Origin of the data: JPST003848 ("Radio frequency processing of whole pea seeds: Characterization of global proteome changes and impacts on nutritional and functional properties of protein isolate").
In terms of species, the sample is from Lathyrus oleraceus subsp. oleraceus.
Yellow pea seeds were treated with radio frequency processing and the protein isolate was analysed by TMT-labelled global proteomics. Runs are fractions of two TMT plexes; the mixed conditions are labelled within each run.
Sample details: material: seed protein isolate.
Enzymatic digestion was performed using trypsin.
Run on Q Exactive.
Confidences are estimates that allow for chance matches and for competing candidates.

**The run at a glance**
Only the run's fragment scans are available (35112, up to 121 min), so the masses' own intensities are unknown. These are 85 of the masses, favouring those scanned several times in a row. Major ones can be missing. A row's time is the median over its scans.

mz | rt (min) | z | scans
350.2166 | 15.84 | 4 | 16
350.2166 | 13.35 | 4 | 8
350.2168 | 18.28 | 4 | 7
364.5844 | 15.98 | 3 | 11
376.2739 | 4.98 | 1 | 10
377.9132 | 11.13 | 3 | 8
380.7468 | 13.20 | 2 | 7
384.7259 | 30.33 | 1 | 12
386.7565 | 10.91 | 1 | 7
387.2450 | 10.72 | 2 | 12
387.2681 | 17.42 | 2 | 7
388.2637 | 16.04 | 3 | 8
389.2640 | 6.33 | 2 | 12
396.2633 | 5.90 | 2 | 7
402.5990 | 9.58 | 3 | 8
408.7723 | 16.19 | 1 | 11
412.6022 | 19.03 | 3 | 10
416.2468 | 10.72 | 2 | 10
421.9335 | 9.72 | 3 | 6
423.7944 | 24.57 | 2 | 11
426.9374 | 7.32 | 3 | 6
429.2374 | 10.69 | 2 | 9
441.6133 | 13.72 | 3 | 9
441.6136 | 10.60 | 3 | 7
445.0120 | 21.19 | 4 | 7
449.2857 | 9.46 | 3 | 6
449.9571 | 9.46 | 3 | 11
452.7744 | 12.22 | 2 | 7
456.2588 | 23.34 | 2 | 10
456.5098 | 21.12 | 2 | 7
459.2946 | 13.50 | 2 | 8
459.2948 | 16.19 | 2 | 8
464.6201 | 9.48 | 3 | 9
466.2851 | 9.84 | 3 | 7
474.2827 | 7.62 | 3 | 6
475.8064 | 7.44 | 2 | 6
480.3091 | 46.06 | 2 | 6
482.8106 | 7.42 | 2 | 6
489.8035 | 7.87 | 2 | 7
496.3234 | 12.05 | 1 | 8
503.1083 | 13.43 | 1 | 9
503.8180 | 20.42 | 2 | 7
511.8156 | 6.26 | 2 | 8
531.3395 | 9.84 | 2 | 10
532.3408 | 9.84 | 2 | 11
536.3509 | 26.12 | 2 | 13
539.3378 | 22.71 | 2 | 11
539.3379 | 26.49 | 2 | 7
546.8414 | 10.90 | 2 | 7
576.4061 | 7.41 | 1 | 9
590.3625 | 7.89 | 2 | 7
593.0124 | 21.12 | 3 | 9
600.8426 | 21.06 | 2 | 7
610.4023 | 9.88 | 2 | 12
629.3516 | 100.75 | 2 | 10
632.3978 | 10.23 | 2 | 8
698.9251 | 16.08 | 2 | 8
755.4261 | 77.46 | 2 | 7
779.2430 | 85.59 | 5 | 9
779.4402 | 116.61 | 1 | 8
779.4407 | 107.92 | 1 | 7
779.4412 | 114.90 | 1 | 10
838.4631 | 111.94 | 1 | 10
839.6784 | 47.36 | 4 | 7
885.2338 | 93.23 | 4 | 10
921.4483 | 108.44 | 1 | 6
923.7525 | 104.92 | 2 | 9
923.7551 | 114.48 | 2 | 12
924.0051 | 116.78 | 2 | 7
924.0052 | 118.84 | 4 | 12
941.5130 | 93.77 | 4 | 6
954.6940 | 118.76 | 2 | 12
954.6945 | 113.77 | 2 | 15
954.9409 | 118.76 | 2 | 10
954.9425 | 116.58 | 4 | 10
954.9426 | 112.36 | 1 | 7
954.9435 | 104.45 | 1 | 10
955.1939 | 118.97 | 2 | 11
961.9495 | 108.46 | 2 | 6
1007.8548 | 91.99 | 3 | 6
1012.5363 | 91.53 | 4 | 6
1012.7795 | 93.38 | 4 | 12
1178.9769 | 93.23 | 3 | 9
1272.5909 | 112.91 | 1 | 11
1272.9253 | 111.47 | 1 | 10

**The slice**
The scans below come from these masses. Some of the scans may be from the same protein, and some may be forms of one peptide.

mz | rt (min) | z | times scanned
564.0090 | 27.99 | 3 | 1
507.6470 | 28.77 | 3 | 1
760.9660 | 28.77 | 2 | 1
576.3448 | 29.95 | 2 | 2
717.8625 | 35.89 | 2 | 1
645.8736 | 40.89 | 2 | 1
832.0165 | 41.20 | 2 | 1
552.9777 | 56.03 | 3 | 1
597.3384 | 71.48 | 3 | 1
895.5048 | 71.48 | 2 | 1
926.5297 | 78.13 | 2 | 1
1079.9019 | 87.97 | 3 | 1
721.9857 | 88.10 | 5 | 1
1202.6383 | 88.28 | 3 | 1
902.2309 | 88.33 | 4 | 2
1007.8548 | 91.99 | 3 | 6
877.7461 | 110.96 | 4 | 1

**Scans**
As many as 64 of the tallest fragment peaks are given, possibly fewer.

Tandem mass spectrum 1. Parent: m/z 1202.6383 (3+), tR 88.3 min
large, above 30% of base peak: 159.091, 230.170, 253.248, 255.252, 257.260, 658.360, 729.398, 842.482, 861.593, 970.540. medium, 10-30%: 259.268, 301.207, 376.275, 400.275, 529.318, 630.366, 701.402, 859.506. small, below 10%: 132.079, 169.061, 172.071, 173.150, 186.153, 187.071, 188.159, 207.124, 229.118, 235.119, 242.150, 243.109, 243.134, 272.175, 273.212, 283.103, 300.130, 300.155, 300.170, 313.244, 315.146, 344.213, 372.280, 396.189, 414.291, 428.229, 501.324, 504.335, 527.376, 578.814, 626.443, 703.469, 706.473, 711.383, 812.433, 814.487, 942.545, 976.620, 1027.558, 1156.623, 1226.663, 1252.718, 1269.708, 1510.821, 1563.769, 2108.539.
Assigned peaks: 376.28 (y1 +K(tmt)) | 504.34 (y2 +Q) | 861.59 (y3 +K(tmt)) | 976.62 (y4 +D) | 1510.82 (y8) | 301.21 (b1 +(tmt)-A) | 400.28 (b2 +V) | 529.32 (b3 +E) | 658.36 (b4 +E) | 729.40 (b5 +A) | 842.48 (b6 +I) | 970.54 (b7 +Q) | 1156.62 (b8 +W) | 1269.71 (b9 +L) | 711.38 (b5-H2O) | 273.21 (a1) | 372.28 (a2) | 501.32 (a3) | 630.37 (a4) | 701.40 (a5) | 814.49 (a6) | 942.55 (a7) | 169.06 (EG-H2O internal) | 172.07 (GN internal) | 187.07 (EG internal) | 229.12 (VE internal) | 242.15 (IQ internal) | 243.11 (NQ internal) | 243.13 (LE internal) | 272.18 (WL-CO internal) | 300.13 (GNQ internal) | 300.16 (LEG internal) | 300.17 (WL internal) | 315.15 (QW internal) | 428.23 (IQW internal) | 159.09 (immonium W) | 230.17 (cleaved tag)
Likeliest peptide: (tmt)-AVEEAIQWLEGNQLGEVEEFEDK(tmt)QK(tmt)
Est. probability: 99%
Source protein: Heat shock protein hsp70 (hsp70, Q40980)

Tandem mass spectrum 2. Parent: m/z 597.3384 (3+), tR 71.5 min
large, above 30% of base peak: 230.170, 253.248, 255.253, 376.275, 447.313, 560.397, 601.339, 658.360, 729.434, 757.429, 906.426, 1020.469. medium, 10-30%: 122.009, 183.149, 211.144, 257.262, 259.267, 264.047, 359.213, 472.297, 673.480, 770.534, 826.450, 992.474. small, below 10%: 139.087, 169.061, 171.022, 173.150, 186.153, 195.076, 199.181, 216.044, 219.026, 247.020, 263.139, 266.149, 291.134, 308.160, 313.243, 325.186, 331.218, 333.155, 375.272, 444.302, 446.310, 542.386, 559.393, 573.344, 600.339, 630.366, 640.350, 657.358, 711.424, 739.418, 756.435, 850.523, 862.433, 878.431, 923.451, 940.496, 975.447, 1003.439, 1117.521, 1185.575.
Assigned peaks: 376.28 (y1 +K[+229.1629]) | 447.31 (y2 +A) | 560.40 (y3 +I) | 673.48 (y4 +I) | 770.53 (y5 +P) | 359.21 (b1 +[+229.1629]-E) | 472.30 (b2 +L) | 601.34 (b3 +E) | 658.36 (b4 +G) | 757.43 (b5 +V) | 906.43 (b6 +C[+45.9877]) | 1020.47 (b7 +N) | 1117.52 (b8 +P) | 542.39 (y3-H2O) | 640.35 (b4-H2O) | 739.42 (b5-H2O) | 1003.44 (b7-NH3) | 331.22 (a1) | 444.30 (a2) | 573.34 (a3) | 630.37 (a4) | 729.43 (a5) | 878.43 (a6) | 992.47 (a7) | 183.15 (PI-CO internal) | 211.14 (PI internal) | 264.05 (C[+45.9877]N internal) | 325.19 (NPI internal) | 230.17 (cleaved tag)
Likeliest peptide: [+229.1629]-ELEGVC[+45.9877]NPIIAK[+229.1629]
Est. probability: 90%
Source protein: Heat shock protein hsp70 (hsp70, Q40980)

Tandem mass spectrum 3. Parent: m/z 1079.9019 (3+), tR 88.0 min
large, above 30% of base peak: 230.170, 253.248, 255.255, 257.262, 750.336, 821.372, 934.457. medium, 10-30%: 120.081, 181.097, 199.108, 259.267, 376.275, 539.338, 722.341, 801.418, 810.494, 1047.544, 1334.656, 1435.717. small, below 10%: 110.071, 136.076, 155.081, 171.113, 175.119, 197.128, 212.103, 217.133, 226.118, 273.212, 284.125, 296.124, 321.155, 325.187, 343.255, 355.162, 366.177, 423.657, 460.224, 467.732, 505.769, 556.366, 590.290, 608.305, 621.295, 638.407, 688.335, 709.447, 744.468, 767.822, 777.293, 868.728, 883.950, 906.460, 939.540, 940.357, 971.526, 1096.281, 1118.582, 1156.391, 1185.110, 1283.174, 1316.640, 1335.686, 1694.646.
Assigned peaks: 376.28 (y1 +K[+229.1629]) | 539.34 (y2 +Y) | 638.41 (y3 +V) | 709.45 (y4 +A) | 810.49 (y5 +T) | 939.54 (y6 +E) | 343.26 (b1 +[+229.1629]-L) | 621.30 (b3 +C[+45.9877]E) | 750.34 (b4 +E) | 821.37 (b5 +A) | 934.46 (b6 +L) | 1047.54 (b7 +I) | 1118.58 (b8 +A) | 1334.66 (b10 +TD) | 1316.64 (b10-H2O) | 722.34 (a4) | 906.46 (a6) | 155.08 (PG internal) | 171.11 (AV internal) | 181.10 (PT-H2O internal) | 199.11 (PT internal) | 212.10 (PN internal) | 325.19 (PNL internal) | 366.18 (PGPN internal) | 608.31 (PGPNLE internal) | 136.08 (immonium Y) | 230.17 (cleaved tag)
Likeliest peptide: [+229.1629]-LC[+45.9877]EEALIATDPTISSPGPNLETAVYK[+229.1629] with an M+1 precursor
Est. probability: 85%
Source protein: Beta-galactosidase (KIW84_076119, A0A9D4VVH3)

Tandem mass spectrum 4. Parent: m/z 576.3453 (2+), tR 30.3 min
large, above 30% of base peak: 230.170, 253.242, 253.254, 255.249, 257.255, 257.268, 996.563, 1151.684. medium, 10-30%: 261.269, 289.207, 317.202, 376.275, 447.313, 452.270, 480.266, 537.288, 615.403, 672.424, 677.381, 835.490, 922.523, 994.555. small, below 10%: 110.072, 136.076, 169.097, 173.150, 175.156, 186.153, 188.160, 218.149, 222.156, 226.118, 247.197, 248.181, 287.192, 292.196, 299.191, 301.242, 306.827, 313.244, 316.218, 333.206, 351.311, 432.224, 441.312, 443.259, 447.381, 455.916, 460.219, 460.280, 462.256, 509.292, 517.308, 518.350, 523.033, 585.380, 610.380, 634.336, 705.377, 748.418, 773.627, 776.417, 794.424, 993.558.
Assigned peaks: 376.28 (y1 +K(tmt)) | 447.31 (y2 +A) | 518.35 (y3 +A) | 615.40 (y4 +P) | 672.42 (y5 +G) | 835.49 (y6 +Y) | 317.20 (b1 +(tmt)-S) | 480.27 (b2 +Y) | 537.29 (b3 +G) | 634.34 (b4 +P) | 705.38 (b5 +A) | 776.42 (b6 +A) | 462.26 (b2-H2O) | 289.21 (a1) | 452.27 (a2) | 509.29 (a3) | 677.38 (a5) | 748.42 (a6) | 1151.68 (parent) | 226.12 (GPA internal) | 136.08 (immonium Y) | 230.17 (cleaved tag)
Likeliest peptide: (tmt)-SYGPAAK(tmt)
Est. probability: 99%
Source protein: Beta-galactosidase (KIW84_076119, A0A9D4VVH3)

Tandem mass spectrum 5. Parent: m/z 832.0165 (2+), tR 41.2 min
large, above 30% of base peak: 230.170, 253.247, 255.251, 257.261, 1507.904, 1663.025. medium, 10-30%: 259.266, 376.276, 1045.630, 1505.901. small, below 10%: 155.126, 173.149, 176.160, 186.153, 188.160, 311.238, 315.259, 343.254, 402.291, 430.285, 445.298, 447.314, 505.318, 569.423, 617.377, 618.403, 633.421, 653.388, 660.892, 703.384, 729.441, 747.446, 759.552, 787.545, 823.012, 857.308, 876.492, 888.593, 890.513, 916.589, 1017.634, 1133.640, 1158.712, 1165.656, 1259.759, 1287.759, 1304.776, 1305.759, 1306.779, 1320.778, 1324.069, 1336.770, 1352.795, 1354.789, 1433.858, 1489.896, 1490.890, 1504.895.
Assigned peaks: 376.28 (y1 +K(tmt)) | 505.32 (y2 +E) | 618.40 (y3 +I) | 747.45 (y4 +E) | 876.49 (y5 +E) | 617.38 (y6++ +K(tmt)) | 1320.78 (y7 +S) | 660.89 (y7++) | 343.25 (b1 +(tmt)-L) | 430.29 (b2 +S) | 787.55 (b3 +K(tmt)) | 916.59 (b4 +E) | 1045.63 (b5 +E) | 1158.71 (b6 +I) | 1287.76 (b7 +E) | 729.44 (y4-H2O) | 315.26 (a1) | 402.29 (a2) | 759.55 (a3) | 888.59 (a4) | 1017.63 (a5) | 1259.76 (a7) | 823.01 (parent-H2O++) | 1663.03 (parent) | 230.17 (cleaved tag)
Likeliest peptide: (tmt)-LSK(tmt)EEIEK(tmt)
Est. probability: 99%
Source protein: Heat shock protein hsp70 (hsp70, Q40980)

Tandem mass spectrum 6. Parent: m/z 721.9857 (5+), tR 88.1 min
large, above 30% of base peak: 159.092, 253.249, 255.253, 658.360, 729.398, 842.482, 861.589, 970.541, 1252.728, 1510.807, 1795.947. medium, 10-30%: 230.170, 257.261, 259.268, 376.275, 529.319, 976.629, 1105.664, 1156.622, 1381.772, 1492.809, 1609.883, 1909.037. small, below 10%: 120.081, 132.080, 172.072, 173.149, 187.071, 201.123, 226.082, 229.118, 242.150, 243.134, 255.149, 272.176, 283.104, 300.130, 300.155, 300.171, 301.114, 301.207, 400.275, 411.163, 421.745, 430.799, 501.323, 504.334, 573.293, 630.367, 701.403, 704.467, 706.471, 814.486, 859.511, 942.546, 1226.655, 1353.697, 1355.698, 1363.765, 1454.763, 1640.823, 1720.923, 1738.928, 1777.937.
Same neutral mass as scan 1, at another charge and at about the same time. Shared peaks include scan 1's b5, b6, b7, b8, y1, y2, y3 and y8.
Assigned peaks: 376.28 (y1 +K(tmt)) | 504.33 (y2 +Q) | 861.59 (y3 +K(tmt)) | 1105.66 (y5 +ED) | 1252.73 (y6 +F) | 1381.77 (y7 +E) | 1510.81 (y8 +E) | 1609.88 (y9 +V) | 1738.93 (y10 +E) | 1795.95 (y11 +G) | 1909.04 (y12 +L) | 301.21 (b1 +(tmt)-A) | 400.28 (b2 +V) | 529.32 (b3 +E) | 658.36 (b4 +E) | 729.40 (b5 +A) | 842.48 (b6 +I) | 970.54 (b7 +Q) | 1156.62 (b8 +W) | 1363.77 (y7-H2O) | 1492.81 (y8-H2O) | 1720.92 (y10-H2O) | 1777.94 (y11-H2O) | 501.32 (a3) | 630.37 (a4) | 701.40 (a5) | 814.49 (a6) | 942.55 (a7) | 172.07 (GN internal) | 187.07 (EG internal) | 201.12 (VE-CO internal) | 229.12 (VE internal) | 242.15 (IQ internal) | 243.13 (LE internal) | 272.18 (WL-CO internal) | 283.10 (EGN-H2O internal) | 300.13 (GNQ internal) | 300.16 (LEG internal) | 300.17 (WL internal) | 301.11 (EGN internal) | 120.08 (immonium F) | 159.09 (immonium W) | 230.17 (cleaved tag)
Likeliest peptide: (tmt)-AVEEAIQWLEGNQLGEVEEFEDK(tmt)QK(tmt)
Est. probability: 99%
Source protein: Heat shock protein hsp70 (hsp70, Q40980)

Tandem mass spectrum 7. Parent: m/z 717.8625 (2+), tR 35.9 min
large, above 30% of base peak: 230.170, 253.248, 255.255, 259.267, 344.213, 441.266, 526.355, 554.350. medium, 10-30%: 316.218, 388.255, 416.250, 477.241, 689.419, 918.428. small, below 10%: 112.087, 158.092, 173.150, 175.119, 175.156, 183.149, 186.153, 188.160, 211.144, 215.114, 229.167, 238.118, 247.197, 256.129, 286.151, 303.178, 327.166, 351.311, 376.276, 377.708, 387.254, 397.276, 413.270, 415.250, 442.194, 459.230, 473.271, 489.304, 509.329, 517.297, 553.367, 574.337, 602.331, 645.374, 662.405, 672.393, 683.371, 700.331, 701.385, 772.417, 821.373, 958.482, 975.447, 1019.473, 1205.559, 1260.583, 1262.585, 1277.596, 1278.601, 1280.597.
Assigned peaks: 175.12 (y1 +R) | 303.18 (y3 +AG) | 477.24 (y5 +SS) | 821.37 (y9) | 918.43 (y10 +P) | 1019.47 (y11 +T) | 416.25 (b1 +(tmt)-W) | 517.30 (b2 +T) | 701.39 (b4 +PS) | 772.42 (b5 +A) | 958.48 (b7 +AD) | 158.09 (y1-NH3) | 215.11 (y2-NH3) | 286.15 (y3-NH3) | 459.23 (y5-H2O) | 683.37 (b4-H2O) | 388.26 (a1) | 489.30 (a2) | 112.09 (immonium R-NH3) | 230.17 (cleaved tag)
Likeliest peptide: (tmt)-WTPSAADSSAGR
Est. probability: 99%
Source protein: Endochitinase (P36907)

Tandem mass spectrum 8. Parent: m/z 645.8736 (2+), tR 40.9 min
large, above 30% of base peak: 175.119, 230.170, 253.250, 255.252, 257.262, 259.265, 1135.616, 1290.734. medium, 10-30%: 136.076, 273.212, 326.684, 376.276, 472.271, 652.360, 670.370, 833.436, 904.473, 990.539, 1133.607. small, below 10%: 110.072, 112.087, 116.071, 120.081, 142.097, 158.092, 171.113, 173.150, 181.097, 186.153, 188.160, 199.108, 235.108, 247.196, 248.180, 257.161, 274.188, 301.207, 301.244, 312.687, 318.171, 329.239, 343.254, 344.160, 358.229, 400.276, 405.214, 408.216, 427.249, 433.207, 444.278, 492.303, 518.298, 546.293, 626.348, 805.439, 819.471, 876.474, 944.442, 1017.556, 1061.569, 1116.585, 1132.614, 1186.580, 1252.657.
Assigned peaks: 175.12 (y1 +R) | 274.19 (y2 +V) | 819.47 (y7) | 990.54 (y9 +GN) | 301.21 (b1 +(tmt)-A) | 358.23 (b2 +G) | 472.27 (b3 +N) | 670.37 (b5 +PT) | 833.44 (b6 +Y) | 904.47 (b7 +A) | 1017.56 (b8 +L) | 158.09 (y1-NH3) | 257.16 (y2-NH3) | 652.36 (b5-H2O) | 273.21 (a1) | 444.28 (a3) | 805.44 (a6) | 876.47 (a7) | 1290.73 (parent) | 433.21 (PTYA internal) | 546.29 (PTYAL internal) | 112.09 (immonium R-NH3) | 136.08 (immonium Y) | 230.17 (cleaved tag)
Likeliest peptide: (tmt)-AGNPTYALVR
Est. probability: 99%
Source protein: Isoflavone reductase (IFR, P52576)

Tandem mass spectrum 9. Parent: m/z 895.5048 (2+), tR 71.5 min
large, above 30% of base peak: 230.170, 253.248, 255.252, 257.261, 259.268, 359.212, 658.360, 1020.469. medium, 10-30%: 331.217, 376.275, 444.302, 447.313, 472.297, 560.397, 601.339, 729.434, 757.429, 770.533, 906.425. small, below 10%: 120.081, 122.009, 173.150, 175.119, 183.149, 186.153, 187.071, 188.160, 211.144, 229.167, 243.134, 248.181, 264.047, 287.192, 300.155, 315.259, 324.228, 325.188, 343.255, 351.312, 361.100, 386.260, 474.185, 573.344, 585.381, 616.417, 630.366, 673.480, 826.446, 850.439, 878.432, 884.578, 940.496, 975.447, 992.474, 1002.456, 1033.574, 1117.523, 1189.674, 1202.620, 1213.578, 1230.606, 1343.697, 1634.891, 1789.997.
Same neutral mass as scan 2, in a different charge state and at about the same time. Shared peaks include that scan's b6, b7, b8, y1, y2, y3, y4 and y5.
Assigned peaks: 376.28 (y1 +K[+229.1629]) | 447.31 (y2 +A) | 560.40 (y3 +I) | 673.48 (y4 +I) | 770.53 (y5 +P) | 884.58 (y6 +N) | 1033.57 (y7 +C[+45.9877]) | 1189.67 (y9 +GV) | 359.21 (b1 +[+229.1629]-E) | 472.30 (b2 +L) | 601.34 (b3 +E) | 658.36 (b4 +G) | 757.43 (b5 +V) | 906.43 (b6 +C[+45.9877]) | 1020.47 (b7 +N) | 1117.52 (b8 +P) | 1230.61 (b9 +I) | 1343.70 (b10 +I) | 1002.46 (b7-H2O) | 1213.58 (b9-NH3) | 331.22 (a1) | 444.30 (a2) | 573.34 (a3) | 630.37 (a4) | 729.43 (a5) | 878.43 (a6) | 992.47 (a7) | 1790.00 (parent) | 183.15 (PI-CO internal) | 187.07 (EG internal) | 211.14 (PI internal) | 243.13 (LE internal) | 264.05 (C[+45.9877]N internal) | 300.16 (LEG internal) | 324.23 (PII internal) | 325.19 (NPI internal) | 361.10 (C[+45.9877]NP internal) | 474.19 (C[+45.9877]NPI internal) | 230.17 (cleaved tag)
Likeliest peptide: [+229.1629]-ELEGVC[+45.9877]NPIIAK[+229.1629]
Est. probability: 90%
Source protein: Heat shock protein hsp70 (hsp70, Q40980)

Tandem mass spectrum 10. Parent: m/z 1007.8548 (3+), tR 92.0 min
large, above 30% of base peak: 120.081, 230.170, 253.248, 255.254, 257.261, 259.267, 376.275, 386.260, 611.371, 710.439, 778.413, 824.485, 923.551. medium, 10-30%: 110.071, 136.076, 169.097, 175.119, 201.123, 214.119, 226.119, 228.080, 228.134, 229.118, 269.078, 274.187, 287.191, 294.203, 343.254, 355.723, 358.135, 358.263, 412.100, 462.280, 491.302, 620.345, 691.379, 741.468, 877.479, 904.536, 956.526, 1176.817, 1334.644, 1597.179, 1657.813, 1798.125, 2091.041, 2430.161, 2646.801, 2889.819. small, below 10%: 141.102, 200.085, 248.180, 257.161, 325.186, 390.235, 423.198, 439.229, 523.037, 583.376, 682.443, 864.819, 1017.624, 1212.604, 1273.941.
Assigned peaks: 376.28 (y1 +K[+229.1629]) | 491.30 (y2 +D) | 620.35 (y3 +E) | 691.38 (y4 +A) | 778.41 (y5 +S) | 877.48 (y6 +V) | 287.19 (b1 +[+229.1629]-G) | 386.26 (b2 +V) | 611.37 (b4 +PQ) | 710.44 (b5 +V) | 824.49 (b6 +N) | 923.55 (b7 +V) | 1334.64 (b10 +C[+45.9877]FD) | 358.26 (a2) | 583.38 (a4) | 682.44 (a5) | 201.12 (DI-CO internal) | 214.12 (VN internal) | 226.12 (PQ internal) | 228.13 (QV internal) | 229.12 (DI internal) | 325.19 (VPQ internal) | 358.14 (DANG internal) | 412.10 (C[+45.9877]FD internal) | 439.23 (PQVN internal) | 120.08 (immonium F) | 230.17 (cleaved tag)
Likeliest peptide: [+229.1629]-GVPQVNVC[+45.9877]FDIDANGILNVSAEDK[+229.1629]
Est. probability: 90%
Source protein: Heat shock protein hsp70 (hsp70, Q40980)

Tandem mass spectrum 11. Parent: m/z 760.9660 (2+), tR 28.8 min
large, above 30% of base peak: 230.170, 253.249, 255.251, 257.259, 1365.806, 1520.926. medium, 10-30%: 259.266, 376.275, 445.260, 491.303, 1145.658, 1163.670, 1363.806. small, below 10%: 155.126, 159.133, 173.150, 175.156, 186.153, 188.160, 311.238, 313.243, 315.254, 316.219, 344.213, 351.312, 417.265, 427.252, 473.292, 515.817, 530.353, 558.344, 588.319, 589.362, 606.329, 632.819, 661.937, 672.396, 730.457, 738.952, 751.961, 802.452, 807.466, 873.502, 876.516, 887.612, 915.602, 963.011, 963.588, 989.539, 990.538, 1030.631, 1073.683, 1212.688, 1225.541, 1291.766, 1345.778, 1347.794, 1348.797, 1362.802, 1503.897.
Assigned peaks: 376.28 (y1 +K(tmt)) | 491.30 (y2 +D) | 606.33 (y3 +D) | 963.59 (y4 +K(tmt)) | 589.36 (y6++ +TI) | 344.21 (b1 +(tmt)-N) | 445.26 (b2 +T) | 558.34 (b3 +I) | 915.60 (b4 +K(tmt)) | 1030.63 (b5 +D) | 515.82 (b5++) | 1145.66 (b6 +D) | 473.29 (y2-H2O) | 588.32 (y3-H2O) | 427.25 (b2-H2O) | 316.22 (a1) | 417.27 (a2) | 530.35 (a3) | 887.61 (a4) | 751.96 (parent-H2O++) | 1520.93 (parent) | 230.17 (cleaved tag)
Likeliest peptide: (tmt)-NTIK(tmt)DDK(tmt)
Est. probability: 99%
Source protein: Heat shock protein hsp70 (hsp70, Q40980)

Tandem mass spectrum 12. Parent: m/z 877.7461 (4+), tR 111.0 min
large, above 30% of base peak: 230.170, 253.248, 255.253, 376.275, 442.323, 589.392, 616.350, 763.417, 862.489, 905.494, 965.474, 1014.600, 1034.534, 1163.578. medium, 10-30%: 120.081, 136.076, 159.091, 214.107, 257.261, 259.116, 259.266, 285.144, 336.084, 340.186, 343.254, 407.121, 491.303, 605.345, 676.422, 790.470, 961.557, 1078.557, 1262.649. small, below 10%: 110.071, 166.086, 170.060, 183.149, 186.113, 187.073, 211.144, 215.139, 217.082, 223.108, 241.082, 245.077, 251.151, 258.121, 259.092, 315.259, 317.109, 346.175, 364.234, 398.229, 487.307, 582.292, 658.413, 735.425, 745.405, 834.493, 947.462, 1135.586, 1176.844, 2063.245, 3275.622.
Assigned peaks: 376.28 (y1 +K(tmt)) | 491.30 (y2 +D) | 1014.60 (y7) | 487.31 (b3 +(tmt)-GIS) | 616.35 (b4 +E) | 763.42 (b5 +F) | 862.49 (b6 +V) | 961.56 (b7 +V) | 745.41 (b5-H2O) | 735.43 (a5) | 834.49 (a6) | 340.19 (EPL internal) | 364.23 (LLH internal) | 110.07 (immonium H) | 120.08 (immonium F) | 230.17 (cleaved tag)
Likeliest peptide: (tmt)-GISEFVVM(ox)AADAEPLEILLHLPLLAEDK(tmt)
Est. probability: 90%
Source protein: RNA binding protein snu13 (KIW84_041349, A0A9D4XCE2)

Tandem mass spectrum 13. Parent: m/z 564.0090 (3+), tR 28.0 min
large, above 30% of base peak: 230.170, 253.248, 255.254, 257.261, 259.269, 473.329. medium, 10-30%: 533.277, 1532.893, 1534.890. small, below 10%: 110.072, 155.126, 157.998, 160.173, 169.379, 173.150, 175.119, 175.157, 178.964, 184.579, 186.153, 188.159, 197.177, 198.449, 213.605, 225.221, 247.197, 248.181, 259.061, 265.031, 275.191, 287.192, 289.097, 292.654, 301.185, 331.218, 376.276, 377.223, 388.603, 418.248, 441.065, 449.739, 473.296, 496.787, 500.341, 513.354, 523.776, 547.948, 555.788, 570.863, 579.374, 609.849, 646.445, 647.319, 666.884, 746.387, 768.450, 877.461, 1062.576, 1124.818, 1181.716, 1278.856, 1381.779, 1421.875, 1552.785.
Assigned peaks: 376.28 (y1 +K(tmt)) | 473.33 (y2 +P) | 579.37 (y6++) | 331.22 (b1 +(tmt)-T) | 418.25 (b2 +S) | 533.28 (b3 +D) | 647.32 (b4 +N) | 746.39 (b5 +V) | 570.86 (y6-NH3++) | 230.17 (cleaved tag)
Likeliest peptide: (tmt)-TSDNVNK(tmt)PK(tmt)
Est. probability: 90%
Source protein: Isoflavone reductase (IFR, P52576)

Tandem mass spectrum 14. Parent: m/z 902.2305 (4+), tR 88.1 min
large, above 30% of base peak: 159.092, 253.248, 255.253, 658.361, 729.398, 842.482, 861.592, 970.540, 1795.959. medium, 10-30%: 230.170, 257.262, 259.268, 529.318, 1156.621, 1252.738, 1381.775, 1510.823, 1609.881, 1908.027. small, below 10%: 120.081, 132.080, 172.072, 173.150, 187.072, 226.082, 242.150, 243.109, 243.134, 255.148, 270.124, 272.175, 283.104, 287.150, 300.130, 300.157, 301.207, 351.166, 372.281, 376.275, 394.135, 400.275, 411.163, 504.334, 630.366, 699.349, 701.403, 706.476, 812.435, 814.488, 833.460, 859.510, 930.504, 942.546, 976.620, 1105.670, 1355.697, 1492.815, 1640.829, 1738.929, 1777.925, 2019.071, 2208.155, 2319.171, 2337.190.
Same neutral mass as scan 1, at another charge and at about the same time. The peaks in common include scan 1's b6, b7, b8, y1, y2, y3, y4 and y8.
Assigned peaks: 376.28 (y1 +K(tmt)) | 504.33 (y2 +Q) | 861.59 (y3 +K(tmt)) | 976.62 (y4 +D) | 1105.67 (y5 +E) | 1252.74 (y6 +F) | 1381.78 (y7 +E) | 1510.82 (y8 +E) | 1609.88 (y9 +V) | 1738.93 (y10 +E) | 1795.96 (y11 +G) | 2208.16 (y15) | 2337.19 (y16 +E) | 301.21 (b1 +(tmt)-A) | 400.28 (b2 +V) | 529.32 (b3 +E) | 658.36 (b4 +E) | 729.40 (b5 +A) | 842.48 (b6 +I) | 970.54 (b7 +Q) | 1156.62 (b8 +W) | 1492.82 (y8-H2O) | 1777.93 (y11-H2O) | 2019.07 (y13-H2O) | 2319.17 (y16-H2O) | 372.28 (a2) | 630.37 (a4) | 701.40 (a5) | 814.49 (a6) | 942.55 (a7) | 172.07 (GN internal) | 187.07 (EG internal) | 242.15 (IQ internal) | 243.11 (NQ internal) | 243.13 (LE internal) | 300.13 (GNQ internal) | 300.16 (LEG internal) | 120.08 (immonium F) | 159.09 (immonium W) | 230.17 (cleaved tag)
Likeliest peptide: (tmt)-AVEEAIQWLEGNQLGEVEEFEDK(tmt)QK(tmt)
Est. probability: 99%
Source protein: Heat shock protein hsp70 (hsp70, Q40980)

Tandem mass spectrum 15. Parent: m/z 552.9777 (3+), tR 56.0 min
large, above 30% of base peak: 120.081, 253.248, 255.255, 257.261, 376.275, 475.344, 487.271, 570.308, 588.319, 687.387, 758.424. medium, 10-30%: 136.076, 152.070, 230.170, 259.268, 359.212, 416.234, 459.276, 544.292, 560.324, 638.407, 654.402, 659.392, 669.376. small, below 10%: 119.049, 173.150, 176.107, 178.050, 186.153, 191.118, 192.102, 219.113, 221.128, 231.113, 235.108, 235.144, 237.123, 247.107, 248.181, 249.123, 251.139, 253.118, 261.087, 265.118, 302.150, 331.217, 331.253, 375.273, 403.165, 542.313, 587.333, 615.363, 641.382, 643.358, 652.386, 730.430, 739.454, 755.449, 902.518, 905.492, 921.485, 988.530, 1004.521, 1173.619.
Assigned peaks: nothing assigned
Likeliest peptide: unassigned

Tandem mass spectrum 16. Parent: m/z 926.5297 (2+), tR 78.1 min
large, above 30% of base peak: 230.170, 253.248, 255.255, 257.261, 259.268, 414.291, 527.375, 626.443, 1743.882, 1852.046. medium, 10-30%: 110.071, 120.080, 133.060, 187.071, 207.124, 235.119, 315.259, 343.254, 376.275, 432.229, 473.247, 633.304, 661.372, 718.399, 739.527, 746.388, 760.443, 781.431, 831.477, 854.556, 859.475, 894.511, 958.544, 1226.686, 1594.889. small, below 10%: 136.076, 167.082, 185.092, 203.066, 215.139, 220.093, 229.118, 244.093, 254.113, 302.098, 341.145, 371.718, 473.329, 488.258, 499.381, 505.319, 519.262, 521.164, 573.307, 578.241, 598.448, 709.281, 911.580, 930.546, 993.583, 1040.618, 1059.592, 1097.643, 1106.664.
Assigned peaks: 376.28 (y1 +K(tmt)) | 505.32 (y2 +E) | 781.43 (y4 +FE) | 894.51 (y5 +L) | 993.58 (y6 +V) | 1106.66 (y7 +L) | 432.23 (b2 +(tmt)-SD) | 519.26 (b3 +S) | 633.30 (b4 +N) | 746.39 (b5 +I) | 859.48 (b6 +L) | 958.54 (b7 +V) | 718.40 (a5) | 831.48 (a6) | 930.55 (a7) | 1852.05 (parent) | 120.08 (immonium F) | 230.17 (cleaved tag)
Likeliest peptide: (tmt)-SDSNILVLFEEK(tmt)
Est. probability: 99%
Source protein: Beta-galactosidase (KIW84_076119, A0A9D4VVH3)

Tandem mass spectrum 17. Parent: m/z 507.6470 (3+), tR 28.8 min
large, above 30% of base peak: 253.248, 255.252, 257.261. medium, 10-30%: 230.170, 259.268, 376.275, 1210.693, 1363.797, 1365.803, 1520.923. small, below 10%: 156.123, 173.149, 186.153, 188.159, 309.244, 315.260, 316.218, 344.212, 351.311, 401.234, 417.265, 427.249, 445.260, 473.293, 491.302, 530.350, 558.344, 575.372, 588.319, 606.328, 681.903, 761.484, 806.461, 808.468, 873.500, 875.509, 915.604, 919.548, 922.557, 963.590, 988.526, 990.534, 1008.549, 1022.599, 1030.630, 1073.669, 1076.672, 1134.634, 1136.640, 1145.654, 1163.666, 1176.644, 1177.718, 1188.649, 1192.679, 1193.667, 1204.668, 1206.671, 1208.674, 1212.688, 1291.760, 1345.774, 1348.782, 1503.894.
The same neutral mass as scan 11, in a different charge state and at about the same time. The peaks in common include that scan's b3, b4, b5, b6, y1, y2, y3 and y4.
Assigned peaks: 376.28 (y1 +K(tmt)) | 491.30 (y2 +D) | 606.33 (y3 +D) | 963.59 (y4 +K(tmt)) | 1076.67 (y5 +I) | 1177.72 (y6 +T) | 344.21 (b1 +(tmt)-N) | 445.26 (b2 +T) | 558.34 (b3 +I) | 915.60 (b4 +K(tmt)) | 1030.63 (b5 +D) | 1145.65 (b6 +D) | 473.29 (y2-H2O) | 588.32 (y3-H2O) | 427.25 (b2-H2O) | 316.22 (a1) | 417.27 (a2) | 530.35 (a3) | 1520.92 (parent) | 230.17 (cleaved tag)
Likeliest peptide: (tmt)-NTIK(tmt)DDK(tmt)
Est. probability: 99%
Source protein: Heat shock protein hsp70 (hsp70, Q40980)

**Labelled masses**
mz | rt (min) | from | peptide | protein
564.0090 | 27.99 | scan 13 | (tmt)-TSDNVNK(tmt)PK(tmt) | IFR
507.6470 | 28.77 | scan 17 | (tmt)-NTIK(tmt)DDK(tmt) | hsp70
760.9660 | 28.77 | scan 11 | (tmt)-NTIK(tmt)DDK(tmt) | hsp70
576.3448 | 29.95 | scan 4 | (tmt)-SYGPAAK(tmt) | Beta-galactosidase (A0A9D4VVH3)
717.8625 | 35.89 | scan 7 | (tmt)-WTPSAADSSAGR | Endochitinase (P36907)
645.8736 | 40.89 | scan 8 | (tmt)-AGNPTYALVR | IFR
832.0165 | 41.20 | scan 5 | (tmt)-LSK(tmt)EEIEK(tmt) | hsp70
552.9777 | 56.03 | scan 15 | unknown | -
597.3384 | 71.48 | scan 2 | [+229.1629]-ELEGVC[+45.9877]NPIIAK[+229.1629] | hsp70
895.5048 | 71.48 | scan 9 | [+229.1629]-ELEGVC[+45.9877]NPIIAK[+229.1629] | hsp70
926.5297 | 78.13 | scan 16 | (tmt)-SDSNILVLFEEK(tmt) | Beta-galactosidase (A0A9D4VVH3)
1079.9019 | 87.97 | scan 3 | [+229.1629]-LC[+45.9877]EEALIATDPTISSPGPNLETAVYK[+229.1629] with an M+1 precursor | Beta-galactosidase (A0A9D4VVH3)
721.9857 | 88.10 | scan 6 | (tmt)-AVEEAIQWLEGNQLGEVEEFEDK(tmt)QK(tmt) | hsp70
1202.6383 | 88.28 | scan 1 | (tmt)-AVEEAIQWLEGNQLGEVEEFEDK(tmt)QK(tmt) | hsp70
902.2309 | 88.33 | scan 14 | (tmt)-AVEEAIQWLEGNQLGEVEEFEDK(tmt)QK(tmt) | hsp70
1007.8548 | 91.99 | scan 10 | [+229.1629]-GVPQVNVC[+45.9877]FDIDANGILNVSAEDK[+229.1629] | hsp70
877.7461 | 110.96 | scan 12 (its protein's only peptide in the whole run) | (tmt)-GISEFVVM(ox)AADAEPLEILLHLPLLAEDK(tmt) | RNA binding protein snu13 (A0A9D4XCE2) (rests on one peptide)

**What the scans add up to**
- Scans 1, 2, 5, 6, 9, 10, 11, 14 and 17: 5 peptides of Heat shock protein hsp70 (hsp70, Q40980). These scans cover residues 475-498, 515-522, 556-562 and 578-614 of its 648 residues.
- Scans 3, 4 and 16: 3 peptides of Beta-galactosidase (KIW84_076119, A0A9D4VVH3). These scans cover residues 211-217, 362-387 and 724-735 of its 861 residues.
- Scans 8 and 13: 2 peptides of Isoflavone reductase (IFR, P52576). These scans cover residues 27-36 and 38-46 of its 318 residues.